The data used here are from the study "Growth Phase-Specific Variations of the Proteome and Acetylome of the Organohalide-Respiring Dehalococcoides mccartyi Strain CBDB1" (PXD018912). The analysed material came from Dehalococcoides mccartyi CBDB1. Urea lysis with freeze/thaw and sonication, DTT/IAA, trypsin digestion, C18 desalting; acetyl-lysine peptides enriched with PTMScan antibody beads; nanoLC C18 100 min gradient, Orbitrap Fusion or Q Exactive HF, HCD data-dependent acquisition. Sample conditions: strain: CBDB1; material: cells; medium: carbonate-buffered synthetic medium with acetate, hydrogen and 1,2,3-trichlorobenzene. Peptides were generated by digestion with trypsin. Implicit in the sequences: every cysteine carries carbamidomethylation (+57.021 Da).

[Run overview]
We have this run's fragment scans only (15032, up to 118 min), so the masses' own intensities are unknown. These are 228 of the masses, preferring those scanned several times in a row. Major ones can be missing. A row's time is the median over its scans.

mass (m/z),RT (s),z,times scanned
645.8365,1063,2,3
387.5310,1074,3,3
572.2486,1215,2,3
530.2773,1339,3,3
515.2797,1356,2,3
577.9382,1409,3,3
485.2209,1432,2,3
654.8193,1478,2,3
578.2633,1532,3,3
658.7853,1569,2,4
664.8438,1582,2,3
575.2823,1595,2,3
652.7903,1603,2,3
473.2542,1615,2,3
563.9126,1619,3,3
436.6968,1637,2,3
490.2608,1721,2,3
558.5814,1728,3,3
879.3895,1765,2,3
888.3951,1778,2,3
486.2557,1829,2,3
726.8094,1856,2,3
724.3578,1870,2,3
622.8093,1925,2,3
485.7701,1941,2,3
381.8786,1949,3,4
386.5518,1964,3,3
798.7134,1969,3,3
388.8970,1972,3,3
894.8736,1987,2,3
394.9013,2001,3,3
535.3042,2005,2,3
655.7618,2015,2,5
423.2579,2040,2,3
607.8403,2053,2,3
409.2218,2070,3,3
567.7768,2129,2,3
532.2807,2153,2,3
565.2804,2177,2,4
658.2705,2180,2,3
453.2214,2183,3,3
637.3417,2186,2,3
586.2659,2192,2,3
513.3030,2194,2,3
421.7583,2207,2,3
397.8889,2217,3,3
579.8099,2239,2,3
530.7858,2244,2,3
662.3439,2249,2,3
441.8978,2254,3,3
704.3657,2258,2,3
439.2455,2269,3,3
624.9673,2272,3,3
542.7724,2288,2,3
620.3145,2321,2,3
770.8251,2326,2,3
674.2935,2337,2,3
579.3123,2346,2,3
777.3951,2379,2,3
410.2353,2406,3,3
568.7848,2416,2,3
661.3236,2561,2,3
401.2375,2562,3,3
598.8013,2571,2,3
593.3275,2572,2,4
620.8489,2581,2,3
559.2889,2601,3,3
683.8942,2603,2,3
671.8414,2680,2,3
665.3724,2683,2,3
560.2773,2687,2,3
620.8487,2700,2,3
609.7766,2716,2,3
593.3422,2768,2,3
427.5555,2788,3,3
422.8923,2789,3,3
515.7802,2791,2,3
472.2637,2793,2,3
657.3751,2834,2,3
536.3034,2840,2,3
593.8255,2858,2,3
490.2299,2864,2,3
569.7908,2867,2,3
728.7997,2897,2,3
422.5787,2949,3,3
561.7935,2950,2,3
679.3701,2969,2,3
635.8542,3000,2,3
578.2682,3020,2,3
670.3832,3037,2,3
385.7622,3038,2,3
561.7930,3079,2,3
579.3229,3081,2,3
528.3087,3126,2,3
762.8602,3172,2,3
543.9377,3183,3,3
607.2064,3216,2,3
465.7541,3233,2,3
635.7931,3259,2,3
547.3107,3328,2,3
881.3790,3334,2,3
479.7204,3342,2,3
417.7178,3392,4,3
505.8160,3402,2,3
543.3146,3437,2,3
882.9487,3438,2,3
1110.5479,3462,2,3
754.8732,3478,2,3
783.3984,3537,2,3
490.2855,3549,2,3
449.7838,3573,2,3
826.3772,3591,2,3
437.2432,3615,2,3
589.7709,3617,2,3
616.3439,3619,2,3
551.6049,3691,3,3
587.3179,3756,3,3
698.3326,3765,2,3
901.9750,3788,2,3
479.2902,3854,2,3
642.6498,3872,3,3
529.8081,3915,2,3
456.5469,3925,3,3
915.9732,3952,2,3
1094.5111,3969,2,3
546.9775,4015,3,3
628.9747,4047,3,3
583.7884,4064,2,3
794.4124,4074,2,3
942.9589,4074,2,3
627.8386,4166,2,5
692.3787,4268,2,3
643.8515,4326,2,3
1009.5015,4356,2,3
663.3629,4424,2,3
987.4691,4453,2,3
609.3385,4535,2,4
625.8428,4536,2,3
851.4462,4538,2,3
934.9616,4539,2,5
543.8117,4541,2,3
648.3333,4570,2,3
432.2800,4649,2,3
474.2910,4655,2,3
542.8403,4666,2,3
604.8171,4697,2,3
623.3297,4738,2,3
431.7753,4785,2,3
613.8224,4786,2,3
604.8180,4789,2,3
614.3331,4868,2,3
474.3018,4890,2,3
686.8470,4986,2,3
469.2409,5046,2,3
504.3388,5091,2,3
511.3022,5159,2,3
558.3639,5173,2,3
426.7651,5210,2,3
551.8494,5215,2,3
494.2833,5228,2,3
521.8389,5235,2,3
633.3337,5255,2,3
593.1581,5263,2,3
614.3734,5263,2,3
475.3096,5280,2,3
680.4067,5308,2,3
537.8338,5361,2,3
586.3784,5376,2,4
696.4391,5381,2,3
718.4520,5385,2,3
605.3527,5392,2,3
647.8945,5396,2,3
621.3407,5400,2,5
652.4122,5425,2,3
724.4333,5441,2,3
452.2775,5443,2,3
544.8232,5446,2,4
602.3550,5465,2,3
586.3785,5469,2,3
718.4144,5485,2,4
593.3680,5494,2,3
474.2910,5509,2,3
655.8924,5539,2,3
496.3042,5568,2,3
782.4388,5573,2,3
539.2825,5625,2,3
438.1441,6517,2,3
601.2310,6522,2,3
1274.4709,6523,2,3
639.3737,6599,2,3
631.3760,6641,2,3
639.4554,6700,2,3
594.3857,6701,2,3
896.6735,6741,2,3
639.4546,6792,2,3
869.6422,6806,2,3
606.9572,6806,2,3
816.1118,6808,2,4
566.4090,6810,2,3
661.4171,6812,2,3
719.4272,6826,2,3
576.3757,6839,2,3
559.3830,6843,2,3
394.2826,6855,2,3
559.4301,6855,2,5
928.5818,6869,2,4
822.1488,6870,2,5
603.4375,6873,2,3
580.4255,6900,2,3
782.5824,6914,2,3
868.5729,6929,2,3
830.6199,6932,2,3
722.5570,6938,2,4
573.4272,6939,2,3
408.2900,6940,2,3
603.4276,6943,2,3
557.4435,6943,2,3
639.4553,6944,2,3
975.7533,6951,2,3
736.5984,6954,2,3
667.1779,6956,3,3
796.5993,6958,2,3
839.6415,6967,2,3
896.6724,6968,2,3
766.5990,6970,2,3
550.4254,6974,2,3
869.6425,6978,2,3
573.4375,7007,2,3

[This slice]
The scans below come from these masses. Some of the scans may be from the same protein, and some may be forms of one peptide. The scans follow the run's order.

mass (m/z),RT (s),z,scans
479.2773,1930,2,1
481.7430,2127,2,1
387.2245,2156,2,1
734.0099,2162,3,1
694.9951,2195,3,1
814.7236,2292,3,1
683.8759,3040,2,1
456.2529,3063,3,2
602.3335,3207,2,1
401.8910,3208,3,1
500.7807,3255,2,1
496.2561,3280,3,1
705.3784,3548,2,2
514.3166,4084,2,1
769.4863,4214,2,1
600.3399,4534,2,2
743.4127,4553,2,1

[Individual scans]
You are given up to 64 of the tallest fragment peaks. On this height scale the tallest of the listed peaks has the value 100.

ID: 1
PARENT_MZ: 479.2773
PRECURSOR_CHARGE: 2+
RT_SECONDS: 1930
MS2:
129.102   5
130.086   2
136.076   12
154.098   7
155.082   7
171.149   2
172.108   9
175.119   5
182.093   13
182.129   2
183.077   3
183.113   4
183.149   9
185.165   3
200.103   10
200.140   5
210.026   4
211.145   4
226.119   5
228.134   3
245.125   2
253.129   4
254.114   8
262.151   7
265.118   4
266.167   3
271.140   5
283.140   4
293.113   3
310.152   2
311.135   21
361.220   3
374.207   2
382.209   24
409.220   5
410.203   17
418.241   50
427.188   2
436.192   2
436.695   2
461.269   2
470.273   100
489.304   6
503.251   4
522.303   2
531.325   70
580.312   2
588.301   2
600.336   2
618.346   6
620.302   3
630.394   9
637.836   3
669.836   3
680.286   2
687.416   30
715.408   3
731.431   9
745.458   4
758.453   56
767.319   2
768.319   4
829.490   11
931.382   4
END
Possible identities: {"QAAGVLGVSR": 0.99}
Fragment ions:
470.273  prec-H2O^2
531.325  y5
758.453  y8
418.241  y4
687.416  y7
311.135  b4-NH3
410.203  b5-NH3
182.093  b2-H2O
829.490  y9
200.103  b2
172.108  a2
630.394  y6
254.114  b3-NH3
262.151  y2
271.140  b3
175.119  y1
409.220  b5-H2O
253.129  b3-H2O
361.220  y3
228.134  internal AGV
183.077  b2-NH3
266.167  y5^2
310.152  b4-H2O
245.125  y2-NH3
522.303  b6-H2O
580.312  b7-NH3

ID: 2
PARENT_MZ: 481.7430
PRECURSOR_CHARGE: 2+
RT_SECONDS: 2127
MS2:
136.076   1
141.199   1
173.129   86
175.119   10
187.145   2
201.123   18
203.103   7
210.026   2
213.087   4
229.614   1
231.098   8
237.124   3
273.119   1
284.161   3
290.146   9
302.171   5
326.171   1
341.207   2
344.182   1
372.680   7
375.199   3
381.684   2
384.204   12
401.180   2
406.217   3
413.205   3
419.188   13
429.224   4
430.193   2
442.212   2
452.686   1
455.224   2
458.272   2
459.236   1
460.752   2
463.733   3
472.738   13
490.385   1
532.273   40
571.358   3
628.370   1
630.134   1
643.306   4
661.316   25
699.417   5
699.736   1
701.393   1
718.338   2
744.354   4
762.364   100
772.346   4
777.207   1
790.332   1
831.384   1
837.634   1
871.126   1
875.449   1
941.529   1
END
Possible identities: {"SLTELEDR": 0.99}
Fragment ions:
762.364  y6
173.129  a2
532.273  y4
661.316  y5
201.123  b2
472.738  prec-H2O^2
419.188  y3
175.119  y1
290.146  y2
231.098  internal TE
203.103  internal TE-CO
372.680  y6-H2O^2
302.171  b3
643.306  y5-H2O
429.224  y7-H2O^2
213.087  internal TE-H2O
744.354  y6-H2O
284.161  b3-H2O
413.205  b4-H2O
381.684  y6^2
401.180  y3-H2O
875.449  y7
326.171  internal LTE-H2O
273.119  y2-NH3
344.182  internal LTE

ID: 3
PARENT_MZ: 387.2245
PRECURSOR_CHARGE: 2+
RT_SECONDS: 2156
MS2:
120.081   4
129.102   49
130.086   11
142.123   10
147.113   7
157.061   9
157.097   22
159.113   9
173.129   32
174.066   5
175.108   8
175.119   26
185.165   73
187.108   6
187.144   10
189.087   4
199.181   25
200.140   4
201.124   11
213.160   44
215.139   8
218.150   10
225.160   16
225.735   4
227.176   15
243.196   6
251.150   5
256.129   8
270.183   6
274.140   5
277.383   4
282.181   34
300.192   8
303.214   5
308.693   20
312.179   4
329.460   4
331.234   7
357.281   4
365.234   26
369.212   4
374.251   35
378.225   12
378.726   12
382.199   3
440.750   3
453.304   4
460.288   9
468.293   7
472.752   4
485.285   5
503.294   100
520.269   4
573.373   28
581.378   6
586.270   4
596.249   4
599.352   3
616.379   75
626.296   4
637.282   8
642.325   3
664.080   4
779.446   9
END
Possible identities: unknown

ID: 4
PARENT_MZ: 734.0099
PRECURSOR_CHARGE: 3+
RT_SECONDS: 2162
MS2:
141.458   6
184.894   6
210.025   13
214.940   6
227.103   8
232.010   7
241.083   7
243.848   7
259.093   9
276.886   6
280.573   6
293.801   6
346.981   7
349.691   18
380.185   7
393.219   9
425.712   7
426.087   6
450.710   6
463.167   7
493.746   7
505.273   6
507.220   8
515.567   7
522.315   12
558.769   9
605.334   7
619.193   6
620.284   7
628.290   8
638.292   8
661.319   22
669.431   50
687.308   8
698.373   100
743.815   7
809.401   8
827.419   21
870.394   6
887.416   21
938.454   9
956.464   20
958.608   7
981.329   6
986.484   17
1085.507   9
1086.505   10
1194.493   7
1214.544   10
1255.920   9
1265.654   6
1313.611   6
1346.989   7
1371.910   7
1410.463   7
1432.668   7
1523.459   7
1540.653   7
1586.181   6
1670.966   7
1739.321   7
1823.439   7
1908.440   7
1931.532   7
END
Possible identities: {"STKNETPEVEEEEPPEEVK": 0.90}
Fragment ions:
698.373  y6
661.319  b6
887.416  b8
827.419  y7
956.464  y8
349.691  y6^2
986.484  b9
1086.505  y9 isotope
1214.544  y10
938.454  y8-H2O
259.093  internal EE
1085.507  y9
809.401  y7-H2O
227.103  internal PE
687.308  b12^2
241.083  internal EE-H2O
493.746  b9^2
1313.611  y11
870.394  b8-NH3

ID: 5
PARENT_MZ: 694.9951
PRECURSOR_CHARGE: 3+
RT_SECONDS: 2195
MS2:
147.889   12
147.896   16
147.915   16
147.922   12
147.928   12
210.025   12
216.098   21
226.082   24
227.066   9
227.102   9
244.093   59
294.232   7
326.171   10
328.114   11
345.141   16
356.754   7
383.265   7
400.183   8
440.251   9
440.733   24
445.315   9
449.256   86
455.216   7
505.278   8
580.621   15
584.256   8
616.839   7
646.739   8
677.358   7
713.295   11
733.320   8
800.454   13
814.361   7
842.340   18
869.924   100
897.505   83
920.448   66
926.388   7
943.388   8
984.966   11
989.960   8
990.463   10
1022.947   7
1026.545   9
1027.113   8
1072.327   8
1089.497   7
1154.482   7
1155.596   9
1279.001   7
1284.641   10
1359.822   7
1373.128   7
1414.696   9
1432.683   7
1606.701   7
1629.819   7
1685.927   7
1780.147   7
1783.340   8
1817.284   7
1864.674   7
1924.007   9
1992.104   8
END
Possible identities: {"NETPEVEEEEPPEEVKAK": 0.99}
Fragment ions:
869.924  y15^2
449.256  y8^2
897.505  y8
920.448  y16^2
244.093  b2
226.082  b2-H2O
216.098  a2
345.141  b3
800.454  y7
328.114  b3-NH3
713.295  internal PEVEEE
984.966  y17^2
1284.641  y11
326.171  internal PEV
440.251  y8-H2O^2
1155.596  y10
445.315  y4
227.102  internal PE
1026.545  y9
227.066  b2-NH3
584.256  internal PEVEE
455.216  internal PEVE

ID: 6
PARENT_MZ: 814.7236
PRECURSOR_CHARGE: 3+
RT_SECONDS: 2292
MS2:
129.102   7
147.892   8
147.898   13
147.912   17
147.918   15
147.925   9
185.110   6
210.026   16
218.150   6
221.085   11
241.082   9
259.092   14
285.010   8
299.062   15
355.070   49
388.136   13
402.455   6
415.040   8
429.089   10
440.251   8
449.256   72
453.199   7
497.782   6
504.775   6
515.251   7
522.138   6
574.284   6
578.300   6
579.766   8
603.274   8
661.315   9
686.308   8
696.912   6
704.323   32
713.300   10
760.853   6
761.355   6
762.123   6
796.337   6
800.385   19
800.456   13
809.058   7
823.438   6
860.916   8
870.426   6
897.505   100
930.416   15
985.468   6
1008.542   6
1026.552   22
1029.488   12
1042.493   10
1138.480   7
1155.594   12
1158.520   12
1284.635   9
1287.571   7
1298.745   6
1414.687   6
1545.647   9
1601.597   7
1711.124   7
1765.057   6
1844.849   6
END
Compared with scan 5, this peptide measures about 359.19 Da heavier. Recurring here: scan 5's y7, y8, y8^2, y9, y10 and y11. Moved by the same mass: scan 5's b2 to 603.274 (b5 here), b3 to 704.323 (b6 here).
Possible identities: {"[+43.0058]-STKNETPEVEEEEPPEEVKAK": 0.60}
Fragment ions:
897.505  y8
449.256  y8^2
704.323  b6
1026.552  y9
930.416  b8
259.092  internal EE
800.456  y7
388.136  internal EEE
1029.488  b9
1155.594  y10
1158.520  b10
713.300  internal PEVEEE
241.082  internal EE-H2O
1545.647  b13
1284.635  y11
440.251  y8-H2O^2
579.766  b10^2
686.308  b6-H2O
860.916  y15-H2O^2
603.274  b5
129.102  y1-H2O
453.199  internal EEPP
1287.571  b11
809.058  prec-NH3^3
515.251  b9^2
504.775  y9-H2O^2
578.300  y10^2
1008.542  y9-H2O
218.150  y2

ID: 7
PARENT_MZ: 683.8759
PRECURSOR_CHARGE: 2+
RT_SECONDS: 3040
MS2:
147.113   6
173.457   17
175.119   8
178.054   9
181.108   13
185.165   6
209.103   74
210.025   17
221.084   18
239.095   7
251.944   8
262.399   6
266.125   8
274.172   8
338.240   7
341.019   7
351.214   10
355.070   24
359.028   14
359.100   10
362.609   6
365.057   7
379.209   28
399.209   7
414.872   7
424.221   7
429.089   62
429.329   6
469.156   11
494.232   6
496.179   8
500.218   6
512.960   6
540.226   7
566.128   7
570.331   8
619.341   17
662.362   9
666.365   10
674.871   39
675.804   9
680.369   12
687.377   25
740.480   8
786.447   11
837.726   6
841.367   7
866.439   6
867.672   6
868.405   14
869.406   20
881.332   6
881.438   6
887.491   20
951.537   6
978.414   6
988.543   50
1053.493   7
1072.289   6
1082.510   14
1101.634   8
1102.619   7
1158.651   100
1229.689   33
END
Possible identities: {"HAGITTVGEVINR": 0.99}
Fragment ions:
1158.651  y11
209.103  b2
988.543  y9
674.871  prec-H2O^2
1229.689  y12
379.209  b4
687.377  y6
887.491  y8
181.108  a2
680.369  b7
786.447  y7
351.214  a4
662.362  b7-H2O
1101.634  y10
266.125  b3
175.119  y1
866.439  b9

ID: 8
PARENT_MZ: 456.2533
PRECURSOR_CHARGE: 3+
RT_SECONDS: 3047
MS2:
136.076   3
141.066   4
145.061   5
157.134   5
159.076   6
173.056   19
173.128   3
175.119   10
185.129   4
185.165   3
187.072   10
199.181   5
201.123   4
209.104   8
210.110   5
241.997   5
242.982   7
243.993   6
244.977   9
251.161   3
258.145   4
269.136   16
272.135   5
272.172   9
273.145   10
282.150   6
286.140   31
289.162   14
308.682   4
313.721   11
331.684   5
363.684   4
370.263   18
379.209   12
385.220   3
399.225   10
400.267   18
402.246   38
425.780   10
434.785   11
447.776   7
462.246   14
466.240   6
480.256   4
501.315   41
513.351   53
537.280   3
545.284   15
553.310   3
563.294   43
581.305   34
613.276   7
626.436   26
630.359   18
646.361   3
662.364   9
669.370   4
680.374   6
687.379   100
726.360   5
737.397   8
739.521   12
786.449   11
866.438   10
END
Same neutral mass as scan 7, at another charge and at about the same time. Shared peaks include that scan's b2, b4, b7, b9, y1, y6 and y7.
Possible identities: {"HAGITTVGEVINR": 0.99}
Fragment ions:
687.379  y6
563.294  b6-H2O
501.315  y4
402.246  y3
581.305  b6
286.140  internal VGE
630.359  y5
289.162  y2
462.246  b5-H2O
379.209  b4
786.449  y7
866.438  b9
187.072  internal GE
175.119  y1
399.225  internal GEVI
662.364  b7-H2O
209.104  b2
737.397  b8
282.150  b6-H2O^2
680.374  b7
159.076  internal GE-CO
331.684  b7-H2O^2
272.135  y2-NH3
669.370  y6-H2O
258.145  internal TVG
480.256  b5
201.123  internal TV
173.128  internal TV-CO
251.161  y4^2
553.310  a6
385.220  y3-NH3

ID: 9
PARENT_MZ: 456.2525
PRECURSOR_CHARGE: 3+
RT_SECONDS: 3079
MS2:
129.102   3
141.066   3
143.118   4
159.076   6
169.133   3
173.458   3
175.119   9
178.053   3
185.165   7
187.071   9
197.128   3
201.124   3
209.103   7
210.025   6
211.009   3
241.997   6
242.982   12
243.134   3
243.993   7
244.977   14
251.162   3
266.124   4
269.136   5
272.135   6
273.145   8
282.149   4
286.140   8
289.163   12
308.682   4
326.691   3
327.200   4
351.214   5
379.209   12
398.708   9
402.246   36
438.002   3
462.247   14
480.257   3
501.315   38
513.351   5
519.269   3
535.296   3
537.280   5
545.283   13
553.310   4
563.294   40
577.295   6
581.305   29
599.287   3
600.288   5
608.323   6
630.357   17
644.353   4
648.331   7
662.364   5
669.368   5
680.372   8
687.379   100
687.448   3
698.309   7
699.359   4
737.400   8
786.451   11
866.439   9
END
Same neutral mass as scan 7, in a different charge state. Shared peaks include that scan's b2, b3, b4, b7, b9, y1, y6 and y7.
Possible identities: {"HAGITTVGEVINR": 0.99}
Fragment ions:
687.379  y6
563.294  b6-H2O
501.315  y4
402.246  y3
581.305  b6
630.357  y5
462.247  b5-H2O
379.209  b4
289.163  y2
786.451  y7
175.119  y1
187.071  internal GE
866.439  b9
737.400  b8
286.140  internal VGE
680.372  b7
209.103  b2
159.076  internal GE-CO
272.135  y2-NH3
669.368  y6-H2O
351.214  a4
662.364  b7-H2O
327.200  internal VIN
282.149  b6-H2O^2
553.310  a6
266.124  b3
480.257  b5
251.162  y4^2
201.124  internal TV

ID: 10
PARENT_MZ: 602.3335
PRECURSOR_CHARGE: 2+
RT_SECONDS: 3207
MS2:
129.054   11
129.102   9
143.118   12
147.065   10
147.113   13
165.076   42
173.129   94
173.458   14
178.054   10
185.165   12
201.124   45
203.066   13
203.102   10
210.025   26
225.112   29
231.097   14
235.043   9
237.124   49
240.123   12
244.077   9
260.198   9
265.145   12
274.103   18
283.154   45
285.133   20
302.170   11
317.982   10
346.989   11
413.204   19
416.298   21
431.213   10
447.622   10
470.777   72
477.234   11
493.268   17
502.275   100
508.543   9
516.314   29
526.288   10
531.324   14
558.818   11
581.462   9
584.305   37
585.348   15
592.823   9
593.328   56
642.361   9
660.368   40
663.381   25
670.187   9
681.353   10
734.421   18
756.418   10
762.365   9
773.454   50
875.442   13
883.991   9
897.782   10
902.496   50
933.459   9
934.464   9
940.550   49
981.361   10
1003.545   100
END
Relative to scan 2, this peptide measures about 241.18 Da heavier. Shared peaks include that scan's b2 and b3. Moved by the same mass: that scan's y1 to 416.298 (y3 here), y2 to 531.324 (y4 here), y3 to 660.368 (y5 here), y4 to 773.454 (y6 here), y5 to 902.496 (y7 here).
Possible identities: {"SLTELEDRLK": 0.99}
Fragment ions:
502.275  y8^2
1003.545  y8
173.129  a2
593.328  prec-H2O^2
773.454  y6
902.496  y7
201.124  b2
660.368  y5
416.298  y3
413.204  b4-H2O
493.268  y8-H2O^2
231.097  internal TE
531.324  y4
147.113  y1
558.818  y9^2
302.170  b3
431.213  b4
526.288  b5-H2O
756.418  y6-NH3
203.102  internal TE-CO
129.102  y1-H2O
260.198  y2
642.361  y5-H2O

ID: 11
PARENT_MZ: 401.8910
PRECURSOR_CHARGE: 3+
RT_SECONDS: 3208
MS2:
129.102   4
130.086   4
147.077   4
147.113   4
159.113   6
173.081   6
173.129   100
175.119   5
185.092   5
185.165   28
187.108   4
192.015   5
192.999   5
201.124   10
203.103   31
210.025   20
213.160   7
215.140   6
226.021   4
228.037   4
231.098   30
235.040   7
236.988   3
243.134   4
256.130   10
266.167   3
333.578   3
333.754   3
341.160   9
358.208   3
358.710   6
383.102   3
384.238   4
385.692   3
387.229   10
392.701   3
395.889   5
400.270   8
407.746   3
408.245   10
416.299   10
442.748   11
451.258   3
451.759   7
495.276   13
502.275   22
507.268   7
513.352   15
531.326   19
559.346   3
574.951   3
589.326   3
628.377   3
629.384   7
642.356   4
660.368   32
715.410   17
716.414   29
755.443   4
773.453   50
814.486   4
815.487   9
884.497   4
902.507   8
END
The same neutral mass as scan 10, at another charge and at about the same time. Shared peaks include scan 10's b2, y1, y3, y4, y5, y6 and y8^2.
Possible identities: {"SLTELEDRLK": 0.99}
Fragment ions:
173.129  a2
773.453  y6
660.368  y5
203.103  internal TE-CO
231.098  internal TE
502.275  y8^2
531.326  y4
442.748  y7-H2O^2
387.229  y6^2
416.299  y3
201.124  b2
215.140  internal LT
395.889  prec-H2O^3
755.443  y6-H2O
129.102  y1-H2O
243.134  internal EL
147.113  y1
642.356  y5-H2O
130.086  y1-NH3
266.167  y4^2

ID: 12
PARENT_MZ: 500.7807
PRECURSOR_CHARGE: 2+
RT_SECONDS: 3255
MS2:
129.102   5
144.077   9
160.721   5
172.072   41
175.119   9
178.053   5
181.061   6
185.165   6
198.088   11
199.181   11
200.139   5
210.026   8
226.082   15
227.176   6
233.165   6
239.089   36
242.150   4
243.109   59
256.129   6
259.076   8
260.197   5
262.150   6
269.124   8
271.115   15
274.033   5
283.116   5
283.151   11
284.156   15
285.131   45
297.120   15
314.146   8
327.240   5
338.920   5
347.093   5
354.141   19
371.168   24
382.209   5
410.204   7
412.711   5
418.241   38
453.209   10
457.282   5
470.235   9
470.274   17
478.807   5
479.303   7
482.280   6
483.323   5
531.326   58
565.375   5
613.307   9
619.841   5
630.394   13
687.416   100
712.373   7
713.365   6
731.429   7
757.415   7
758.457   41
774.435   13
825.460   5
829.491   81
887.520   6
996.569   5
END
Compared with scan 1, this peptide measures about 43.01 Da heavier. Recurring here: scan 1's y1, y2, y4, y5, y6, y7, y8 and y9. Moved by the same mass: that scan's b2 to 243.109, b3 to 314.146.
Possible identities: {"[+43.0058]-QAAGVLGVSR": 0.80}
Fragment ions:
687.416  y7
829.491  y9
243.109  b2
531.326  y5
172.072  b1
758.457  y8
418.241  y4
371.168  b4
354.141  b4-NH3
297.120  b3-NH3
226.082  b2-NH3
630.394  y6
453.209  b5-NH3
144.077  a1
175.119  y1
470.235  b5
314.146  b3
262.150  y2

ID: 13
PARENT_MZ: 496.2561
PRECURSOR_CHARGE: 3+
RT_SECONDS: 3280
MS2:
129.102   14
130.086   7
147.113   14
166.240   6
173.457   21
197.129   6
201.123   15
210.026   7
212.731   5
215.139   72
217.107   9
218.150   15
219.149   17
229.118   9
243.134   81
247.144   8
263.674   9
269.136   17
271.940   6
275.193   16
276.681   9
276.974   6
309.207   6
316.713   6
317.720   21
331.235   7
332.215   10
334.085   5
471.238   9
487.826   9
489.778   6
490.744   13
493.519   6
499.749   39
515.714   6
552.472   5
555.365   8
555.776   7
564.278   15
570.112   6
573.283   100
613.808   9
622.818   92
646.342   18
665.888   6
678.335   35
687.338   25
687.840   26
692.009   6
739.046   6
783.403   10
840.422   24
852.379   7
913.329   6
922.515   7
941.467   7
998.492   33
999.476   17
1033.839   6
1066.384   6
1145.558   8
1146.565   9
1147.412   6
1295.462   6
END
Possible identities: {"IEVFGTGHGEELAK": 0.99}
Fragment ions:
573.283  y11^2
622.818  y12^2
243.134  b2
215.139  a2
499.749  y10^2
678.335  y13-H2O^2
998.492  y10
687.840  y13^2 isotope
687.338  y13^2
840.422  y8
646.342  y6
219.149  internal VF-CO
201.123  y2-NH3
564.278  y11-H2O^2
218.150  y2
129.102  y1-H2O
147.113  y1
490.744  y10-H2O^2
783.403  y7
1146.565  y11 isotope
471.238  y9^2
229.118  internal EV
613.808  y12-H2O^2
1145.558  y11
247.144  internal VF
941.467  y9
130.086  y1-NH3
331.235  y3

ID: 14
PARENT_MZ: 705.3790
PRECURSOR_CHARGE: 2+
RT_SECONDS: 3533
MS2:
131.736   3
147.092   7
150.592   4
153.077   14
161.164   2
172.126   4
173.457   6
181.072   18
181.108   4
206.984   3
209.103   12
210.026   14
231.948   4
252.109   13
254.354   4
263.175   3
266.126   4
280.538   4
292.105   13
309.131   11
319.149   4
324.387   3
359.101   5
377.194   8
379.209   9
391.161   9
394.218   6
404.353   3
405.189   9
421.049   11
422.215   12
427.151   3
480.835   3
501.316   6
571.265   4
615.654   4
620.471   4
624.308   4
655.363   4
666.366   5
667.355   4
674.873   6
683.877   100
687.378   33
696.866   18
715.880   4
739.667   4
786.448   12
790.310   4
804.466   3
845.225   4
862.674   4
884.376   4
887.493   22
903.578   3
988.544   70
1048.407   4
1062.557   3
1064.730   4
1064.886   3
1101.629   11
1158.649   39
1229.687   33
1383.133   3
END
Against scan 8, this peptide measures about 43.01 Da heavier. Recurring here: that scan's y4, y6 and y7. Shifted by that mass: that scan's b2 to 252.109, b4 to 422.215, b6 to 624.308.
Possible identities: {"[+43.0058]-HAGITTVGEVINR": 0.90}
Fragment ions:
988.544  y9
1158.649  y11
687.378  y6
1229.687  y12
887.493  y8
696.866  prec-NH3^2
181.072  b1
153.077  a1
252.109  b2
422.215  b4
786.448  y7
1101.629  y10
309.131  b3
501.316  y4
394.218  a4
624.308  b6

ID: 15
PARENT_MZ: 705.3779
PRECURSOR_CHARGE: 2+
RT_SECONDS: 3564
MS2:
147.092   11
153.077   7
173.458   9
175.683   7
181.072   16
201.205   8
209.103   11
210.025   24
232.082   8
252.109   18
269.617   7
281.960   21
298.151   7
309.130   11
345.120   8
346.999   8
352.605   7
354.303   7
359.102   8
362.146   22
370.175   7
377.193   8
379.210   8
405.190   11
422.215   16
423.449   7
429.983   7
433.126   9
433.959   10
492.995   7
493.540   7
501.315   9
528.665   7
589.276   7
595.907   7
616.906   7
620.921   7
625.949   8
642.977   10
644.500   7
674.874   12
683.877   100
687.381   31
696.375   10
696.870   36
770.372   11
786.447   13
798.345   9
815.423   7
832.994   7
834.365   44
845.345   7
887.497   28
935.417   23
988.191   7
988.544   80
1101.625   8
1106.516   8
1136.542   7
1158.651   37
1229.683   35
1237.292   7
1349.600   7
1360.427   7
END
Same precursor as scan 14. Shared peaks include scan 14's y4, y6, y7, y8, y9, y10, y11 and y12.
Possible identities: {"[+43.0058]-HAGITTVGEVINR": 0.90}
Fragment ions:
988.544  y9
1158.651  y11
696.870  prec-NH3^2
1229.683  y12
687.381  y6
887.497  y8
252.109  b2
181.072  b1
422.215  b4
786.447  y7
309.130  b3
696.375  prec-H2O^2
501.315  y4
1101.625  y10
153.077  a1

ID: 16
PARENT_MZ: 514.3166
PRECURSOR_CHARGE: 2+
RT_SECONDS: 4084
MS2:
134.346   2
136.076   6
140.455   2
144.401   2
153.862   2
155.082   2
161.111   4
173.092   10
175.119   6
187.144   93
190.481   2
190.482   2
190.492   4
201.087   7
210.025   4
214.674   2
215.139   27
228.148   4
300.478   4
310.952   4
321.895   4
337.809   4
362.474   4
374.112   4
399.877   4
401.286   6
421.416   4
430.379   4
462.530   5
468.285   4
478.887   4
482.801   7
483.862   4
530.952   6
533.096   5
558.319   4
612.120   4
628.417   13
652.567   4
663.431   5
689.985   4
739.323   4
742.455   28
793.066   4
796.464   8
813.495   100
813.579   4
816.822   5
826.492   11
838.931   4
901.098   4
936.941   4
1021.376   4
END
Possible identities: {"TLANLNLLR": 0.99}
Fragment ions:
813.495  y7
187.144  a2
742.455  y6
215.139  b2
628.417  y5
796.464  y7-NH3
401.286  y3
175.119  y1

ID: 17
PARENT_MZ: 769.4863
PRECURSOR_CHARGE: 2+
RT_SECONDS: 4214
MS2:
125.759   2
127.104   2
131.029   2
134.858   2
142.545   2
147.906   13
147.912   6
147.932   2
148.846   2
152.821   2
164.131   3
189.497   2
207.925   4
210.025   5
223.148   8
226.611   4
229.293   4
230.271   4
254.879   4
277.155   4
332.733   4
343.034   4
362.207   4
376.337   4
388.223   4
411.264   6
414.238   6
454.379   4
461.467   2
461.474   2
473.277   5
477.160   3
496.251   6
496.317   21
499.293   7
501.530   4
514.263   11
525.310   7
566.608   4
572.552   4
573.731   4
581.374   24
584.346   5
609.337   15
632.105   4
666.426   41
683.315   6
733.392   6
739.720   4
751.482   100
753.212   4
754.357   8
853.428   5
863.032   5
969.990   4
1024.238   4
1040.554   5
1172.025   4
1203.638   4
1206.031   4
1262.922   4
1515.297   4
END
Possible identities: unknown

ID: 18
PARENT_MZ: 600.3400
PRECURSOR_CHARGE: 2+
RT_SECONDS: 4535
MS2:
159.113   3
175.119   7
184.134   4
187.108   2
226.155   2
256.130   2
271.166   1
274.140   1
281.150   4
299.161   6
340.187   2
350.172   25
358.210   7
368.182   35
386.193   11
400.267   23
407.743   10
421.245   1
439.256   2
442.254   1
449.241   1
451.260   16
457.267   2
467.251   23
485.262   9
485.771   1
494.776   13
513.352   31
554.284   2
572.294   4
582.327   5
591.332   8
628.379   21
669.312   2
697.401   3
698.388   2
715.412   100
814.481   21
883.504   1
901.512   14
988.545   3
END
Possible identities: unidentified

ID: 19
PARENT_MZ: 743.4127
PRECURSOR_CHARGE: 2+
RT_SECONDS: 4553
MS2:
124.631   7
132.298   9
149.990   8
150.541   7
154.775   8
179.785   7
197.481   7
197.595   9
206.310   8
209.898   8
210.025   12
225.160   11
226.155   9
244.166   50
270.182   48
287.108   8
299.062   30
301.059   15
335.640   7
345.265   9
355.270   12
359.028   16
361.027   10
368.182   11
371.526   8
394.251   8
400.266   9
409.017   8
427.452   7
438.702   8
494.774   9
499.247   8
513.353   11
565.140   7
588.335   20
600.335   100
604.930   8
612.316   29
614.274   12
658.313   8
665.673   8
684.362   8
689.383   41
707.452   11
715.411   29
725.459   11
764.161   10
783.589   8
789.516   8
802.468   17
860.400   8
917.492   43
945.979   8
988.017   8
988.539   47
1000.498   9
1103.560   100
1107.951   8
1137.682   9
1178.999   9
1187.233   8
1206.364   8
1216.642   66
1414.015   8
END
Possible identities: {"VGILDADITGSSIPK": 0.99}
Fragment ions:
1103.560  y11
1216.642  y12
244.166  y2
270.182  b3
988.539  y10
917.492  y9
689.383  y7
588.335  y6
802.468  y8
226.155  y2-H2O
494.774  y10^2
684.362  b7

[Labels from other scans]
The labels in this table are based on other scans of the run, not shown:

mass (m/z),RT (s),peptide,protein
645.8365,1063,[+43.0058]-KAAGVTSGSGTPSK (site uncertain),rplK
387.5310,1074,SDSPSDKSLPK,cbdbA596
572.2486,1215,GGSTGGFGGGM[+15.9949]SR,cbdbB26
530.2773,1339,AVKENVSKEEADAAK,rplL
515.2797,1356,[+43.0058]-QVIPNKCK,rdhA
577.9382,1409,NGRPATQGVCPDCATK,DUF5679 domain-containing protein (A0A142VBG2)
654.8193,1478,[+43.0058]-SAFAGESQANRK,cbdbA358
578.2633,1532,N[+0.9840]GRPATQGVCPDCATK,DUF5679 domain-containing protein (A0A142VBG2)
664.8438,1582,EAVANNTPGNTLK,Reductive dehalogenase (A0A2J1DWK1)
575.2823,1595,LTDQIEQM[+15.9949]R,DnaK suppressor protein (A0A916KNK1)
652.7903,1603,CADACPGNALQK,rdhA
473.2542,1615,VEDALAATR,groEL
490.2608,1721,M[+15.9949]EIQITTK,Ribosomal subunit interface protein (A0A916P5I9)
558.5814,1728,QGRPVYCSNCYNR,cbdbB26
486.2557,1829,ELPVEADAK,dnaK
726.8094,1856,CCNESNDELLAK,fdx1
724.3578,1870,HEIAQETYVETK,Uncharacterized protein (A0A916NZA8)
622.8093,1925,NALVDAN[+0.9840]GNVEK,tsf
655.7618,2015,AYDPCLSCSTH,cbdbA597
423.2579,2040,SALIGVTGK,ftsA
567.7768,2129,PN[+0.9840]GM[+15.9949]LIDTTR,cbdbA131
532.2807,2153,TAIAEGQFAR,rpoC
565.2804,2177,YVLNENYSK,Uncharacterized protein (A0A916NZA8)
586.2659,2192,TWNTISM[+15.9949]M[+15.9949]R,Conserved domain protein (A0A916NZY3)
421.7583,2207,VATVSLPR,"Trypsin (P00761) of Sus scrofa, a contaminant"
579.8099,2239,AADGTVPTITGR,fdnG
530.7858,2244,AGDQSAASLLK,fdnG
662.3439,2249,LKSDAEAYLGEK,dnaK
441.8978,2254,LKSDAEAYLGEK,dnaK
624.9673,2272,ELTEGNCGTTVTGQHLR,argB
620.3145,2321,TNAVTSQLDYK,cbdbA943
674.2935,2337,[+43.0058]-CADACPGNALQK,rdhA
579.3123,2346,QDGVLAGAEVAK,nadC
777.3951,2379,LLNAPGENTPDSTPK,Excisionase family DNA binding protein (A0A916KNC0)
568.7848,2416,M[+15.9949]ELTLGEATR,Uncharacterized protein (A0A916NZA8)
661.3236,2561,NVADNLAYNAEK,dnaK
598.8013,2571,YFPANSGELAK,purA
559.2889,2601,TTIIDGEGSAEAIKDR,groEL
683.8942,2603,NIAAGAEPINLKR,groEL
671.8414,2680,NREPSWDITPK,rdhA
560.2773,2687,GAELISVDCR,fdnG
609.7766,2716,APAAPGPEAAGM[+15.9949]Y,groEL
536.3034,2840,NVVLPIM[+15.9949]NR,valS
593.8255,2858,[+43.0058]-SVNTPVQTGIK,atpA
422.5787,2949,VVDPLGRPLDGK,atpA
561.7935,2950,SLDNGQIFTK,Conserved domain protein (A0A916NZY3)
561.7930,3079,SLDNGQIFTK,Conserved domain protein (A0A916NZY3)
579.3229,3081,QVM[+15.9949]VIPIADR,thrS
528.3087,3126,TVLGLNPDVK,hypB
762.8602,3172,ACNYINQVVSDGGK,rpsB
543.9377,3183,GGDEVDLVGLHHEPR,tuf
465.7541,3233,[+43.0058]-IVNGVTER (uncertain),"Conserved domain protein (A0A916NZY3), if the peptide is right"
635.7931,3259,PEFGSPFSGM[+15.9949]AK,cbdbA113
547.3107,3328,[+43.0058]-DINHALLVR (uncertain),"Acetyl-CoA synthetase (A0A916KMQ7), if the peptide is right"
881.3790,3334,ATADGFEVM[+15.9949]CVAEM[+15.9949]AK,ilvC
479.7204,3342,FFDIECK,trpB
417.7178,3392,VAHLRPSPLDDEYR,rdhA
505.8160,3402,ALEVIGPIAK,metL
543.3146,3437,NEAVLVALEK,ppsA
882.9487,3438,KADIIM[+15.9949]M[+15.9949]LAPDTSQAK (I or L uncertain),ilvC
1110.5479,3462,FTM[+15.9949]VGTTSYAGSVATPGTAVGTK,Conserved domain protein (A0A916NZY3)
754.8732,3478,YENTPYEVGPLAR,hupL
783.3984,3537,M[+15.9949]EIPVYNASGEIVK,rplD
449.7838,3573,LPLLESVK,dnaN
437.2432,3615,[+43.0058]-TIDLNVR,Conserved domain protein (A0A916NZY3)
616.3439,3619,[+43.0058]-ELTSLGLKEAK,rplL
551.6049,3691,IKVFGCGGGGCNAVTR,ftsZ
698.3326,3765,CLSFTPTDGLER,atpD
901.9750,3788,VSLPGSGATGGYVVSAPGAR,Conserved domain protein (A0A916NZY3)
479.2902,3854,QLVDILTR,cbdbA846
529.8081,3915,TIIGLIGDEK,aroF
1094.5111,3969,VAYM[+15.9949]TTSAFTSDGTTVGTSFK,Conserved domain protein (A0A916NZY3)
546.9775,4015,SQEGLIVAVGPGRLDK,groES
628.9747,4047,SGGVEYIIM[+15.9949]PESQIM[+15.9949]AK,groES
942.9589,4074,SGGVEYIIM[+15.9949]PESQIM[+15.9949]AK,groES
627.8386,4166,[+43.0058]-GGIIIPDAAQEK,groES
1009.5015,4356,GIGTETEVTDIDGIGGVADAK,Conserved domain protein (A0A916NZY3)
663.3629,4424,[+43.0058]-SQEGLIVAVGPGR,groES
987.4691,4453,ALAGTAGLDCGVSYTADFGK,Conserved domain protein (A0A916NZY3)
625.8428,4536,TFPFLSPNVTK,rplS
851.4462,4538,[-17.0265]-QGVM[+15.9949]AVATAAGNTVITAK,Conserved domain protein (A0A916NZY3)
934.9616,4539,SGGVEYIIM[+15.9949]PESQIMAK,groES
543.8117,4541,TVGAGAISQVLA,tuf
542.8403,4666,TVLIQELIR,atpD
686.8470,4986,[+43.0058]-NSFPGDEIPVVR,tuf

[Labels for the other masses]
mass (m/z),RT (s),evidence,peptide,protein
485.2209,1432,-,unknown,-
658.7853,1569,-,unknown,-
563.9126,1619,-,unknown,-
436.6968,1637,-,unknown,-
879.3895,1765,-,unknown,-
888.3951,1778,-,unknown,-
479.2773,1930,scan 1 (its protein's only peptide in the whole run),QAAGVLGVSR,cbdbA962 (rests on one peptide)
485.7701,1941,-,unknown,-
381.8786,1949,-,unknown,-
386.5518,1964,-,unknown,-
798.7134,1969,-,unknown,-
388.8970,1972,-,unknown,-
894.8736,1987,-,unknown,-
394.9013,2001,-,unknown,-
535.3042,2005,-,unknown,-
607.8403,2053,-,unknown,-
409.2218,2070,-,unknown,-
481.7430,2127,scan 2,SLTELEDR,rpoA
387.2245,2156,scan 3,unknown,-
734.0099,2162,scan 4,STKNETPEVEEEEPPEEVK,tatC
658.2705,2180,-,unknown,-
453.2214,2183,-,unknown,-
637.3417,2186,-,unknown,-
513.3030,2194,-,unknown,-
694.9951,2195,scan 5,NETPEVEEEEPPEEVKAK,tatC
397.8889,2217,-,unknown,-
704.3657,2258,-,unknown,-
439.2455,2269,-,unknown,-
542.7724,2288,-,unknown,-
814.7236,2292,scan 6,[+43.0058]-STKNETPEVEEEEPPEEVKAK (uncertain),"tatC, if the peptide is right"
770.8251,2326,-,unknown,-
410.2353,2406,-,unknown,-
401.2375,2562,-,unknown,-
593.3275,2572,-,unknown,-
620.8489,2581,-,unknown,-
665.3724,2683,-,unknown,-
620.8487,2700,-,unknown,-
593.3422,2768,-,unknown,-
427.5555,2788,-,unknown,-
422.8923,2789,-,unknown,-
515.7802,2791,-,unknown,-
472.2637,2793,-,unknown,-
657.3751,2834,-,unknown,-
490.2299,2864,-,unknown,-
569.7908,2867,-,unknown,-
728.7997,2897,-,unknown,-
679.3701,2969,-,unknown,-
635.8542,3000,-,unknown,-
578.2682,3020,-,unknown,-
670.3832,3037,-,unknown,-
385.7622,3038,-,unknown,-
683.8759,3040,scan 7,HAGITTVGEVINR,rpoA
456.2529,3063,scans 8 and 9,HAGITTVGEVINR,rpoA
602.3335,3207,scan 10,SLTELEDRLK,rpoA
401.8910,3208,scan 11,SLTELEDRLK,rpoA
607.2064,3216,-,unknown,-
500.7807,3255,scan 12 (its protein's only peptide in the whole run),[+43.0058]-QAAGVLGVSR (uncertain),"cbdbA962, if the peptide is right (rests on one peptide)"
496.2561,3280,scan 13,IEVFGTGHGEELAK,cbdbA122
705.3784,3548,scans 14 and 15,[+43.0058]-HAGITTVGEVINR,rpoA
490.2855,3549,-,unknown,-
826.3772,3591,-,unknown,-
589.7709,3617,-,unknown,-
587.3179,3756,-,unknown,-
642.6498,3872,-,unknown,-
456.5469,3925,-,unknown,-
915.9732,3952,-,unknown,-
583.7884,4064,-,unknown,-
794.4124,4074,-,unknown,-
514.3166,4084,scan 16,TLANLNLLR,cbdbA122
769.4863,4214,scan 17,unknown,-
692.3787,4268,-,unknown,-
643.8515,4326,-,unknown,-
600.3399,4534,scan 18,unknown,-
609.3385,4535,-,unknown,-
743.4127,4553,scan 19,VGILDADITGSSIPK,cbdbA122
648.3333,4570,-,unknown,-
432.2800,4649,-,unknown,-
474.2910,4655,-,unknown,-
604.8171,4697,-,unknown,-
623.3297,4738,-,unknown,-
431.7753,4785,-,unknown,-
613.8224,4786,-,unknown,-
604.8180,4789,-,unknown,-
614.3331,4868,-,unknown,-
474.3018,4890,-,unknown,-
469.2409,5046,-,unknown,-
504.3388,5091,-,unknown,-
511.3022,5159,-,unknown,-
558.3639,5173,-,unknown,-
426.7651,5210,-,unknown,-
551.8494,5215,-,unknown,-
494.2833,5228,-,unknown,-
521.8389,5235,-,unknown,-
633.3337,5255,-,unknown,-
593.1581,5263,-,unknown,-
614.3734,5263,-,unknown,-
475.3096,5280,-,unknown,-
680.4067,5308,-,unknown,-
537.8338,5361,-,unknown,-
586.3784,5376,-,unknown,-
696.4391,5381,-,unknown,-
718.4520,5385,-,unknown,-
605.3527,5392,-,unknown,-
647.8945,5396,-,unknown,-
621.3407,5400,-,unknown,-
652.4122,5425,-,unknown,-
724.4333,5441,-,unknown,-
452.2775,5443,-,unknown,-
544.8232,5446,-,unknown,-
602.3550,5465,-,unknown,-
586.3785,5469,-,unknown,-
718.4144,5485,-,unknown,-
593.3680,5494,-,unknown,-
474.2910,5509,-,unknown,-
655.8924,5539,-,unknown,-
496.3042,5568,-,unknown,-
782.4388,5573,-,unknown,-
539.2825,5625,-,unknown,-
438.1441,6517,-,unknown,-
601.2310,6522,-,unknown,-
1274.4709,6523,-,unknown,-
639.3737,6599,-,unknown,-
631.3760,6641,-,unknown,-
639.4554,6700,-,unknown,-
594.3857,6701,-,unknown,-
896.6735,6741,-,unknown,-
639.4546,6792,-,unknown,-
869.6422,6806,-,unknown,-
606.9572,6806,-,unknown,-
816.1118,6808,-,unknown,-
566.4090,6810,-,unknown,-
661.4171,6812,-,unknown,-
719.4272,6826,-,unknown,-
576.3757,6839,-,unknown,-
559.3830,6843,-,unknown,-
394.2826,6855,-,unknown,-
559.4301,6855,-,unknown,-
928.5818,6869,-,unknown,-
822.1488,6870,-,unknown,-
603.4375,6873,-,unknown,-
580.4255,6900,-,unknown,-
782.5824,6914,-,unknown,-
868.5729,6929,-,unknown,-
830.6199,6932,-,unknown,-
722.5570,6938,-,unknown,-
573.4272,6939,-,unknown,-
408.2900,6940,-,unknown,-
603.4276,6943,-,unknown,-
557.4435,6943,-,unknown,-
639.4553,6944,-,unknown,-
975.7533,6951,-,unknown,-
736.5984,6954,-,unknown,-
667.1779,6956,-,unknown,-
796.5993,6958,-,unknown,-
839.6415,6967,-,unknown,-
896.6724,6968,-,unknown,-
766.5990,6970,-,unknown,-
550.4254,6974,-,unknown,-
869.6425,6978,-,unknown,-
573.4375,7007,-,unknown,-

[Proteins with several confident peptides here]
- Scans 2, 7, 8, 9, 10, 11, 14 and 15: 3 peptides of DNA-directed RNA polymerase subunit alpha (rpoA, Q3ZZP6). These scans cover residues 265-277 and 292-301 of its 330 residues.
- Scans 4 and 5: 2 peptides of Sec-independent protein translocase protein TatC (tatC, A0A916KNM0). These scans cover residues 2-22 of its 262 residues. Scan 6 may belong here too.
- Scans 13, 16 and 19: 3 peptides of Iron-sulfur cluster carrier protein (cbdbA122, A0A916NXS4). These scans cover residues 22-30, 121-135 and 272-285 of its 328 residues.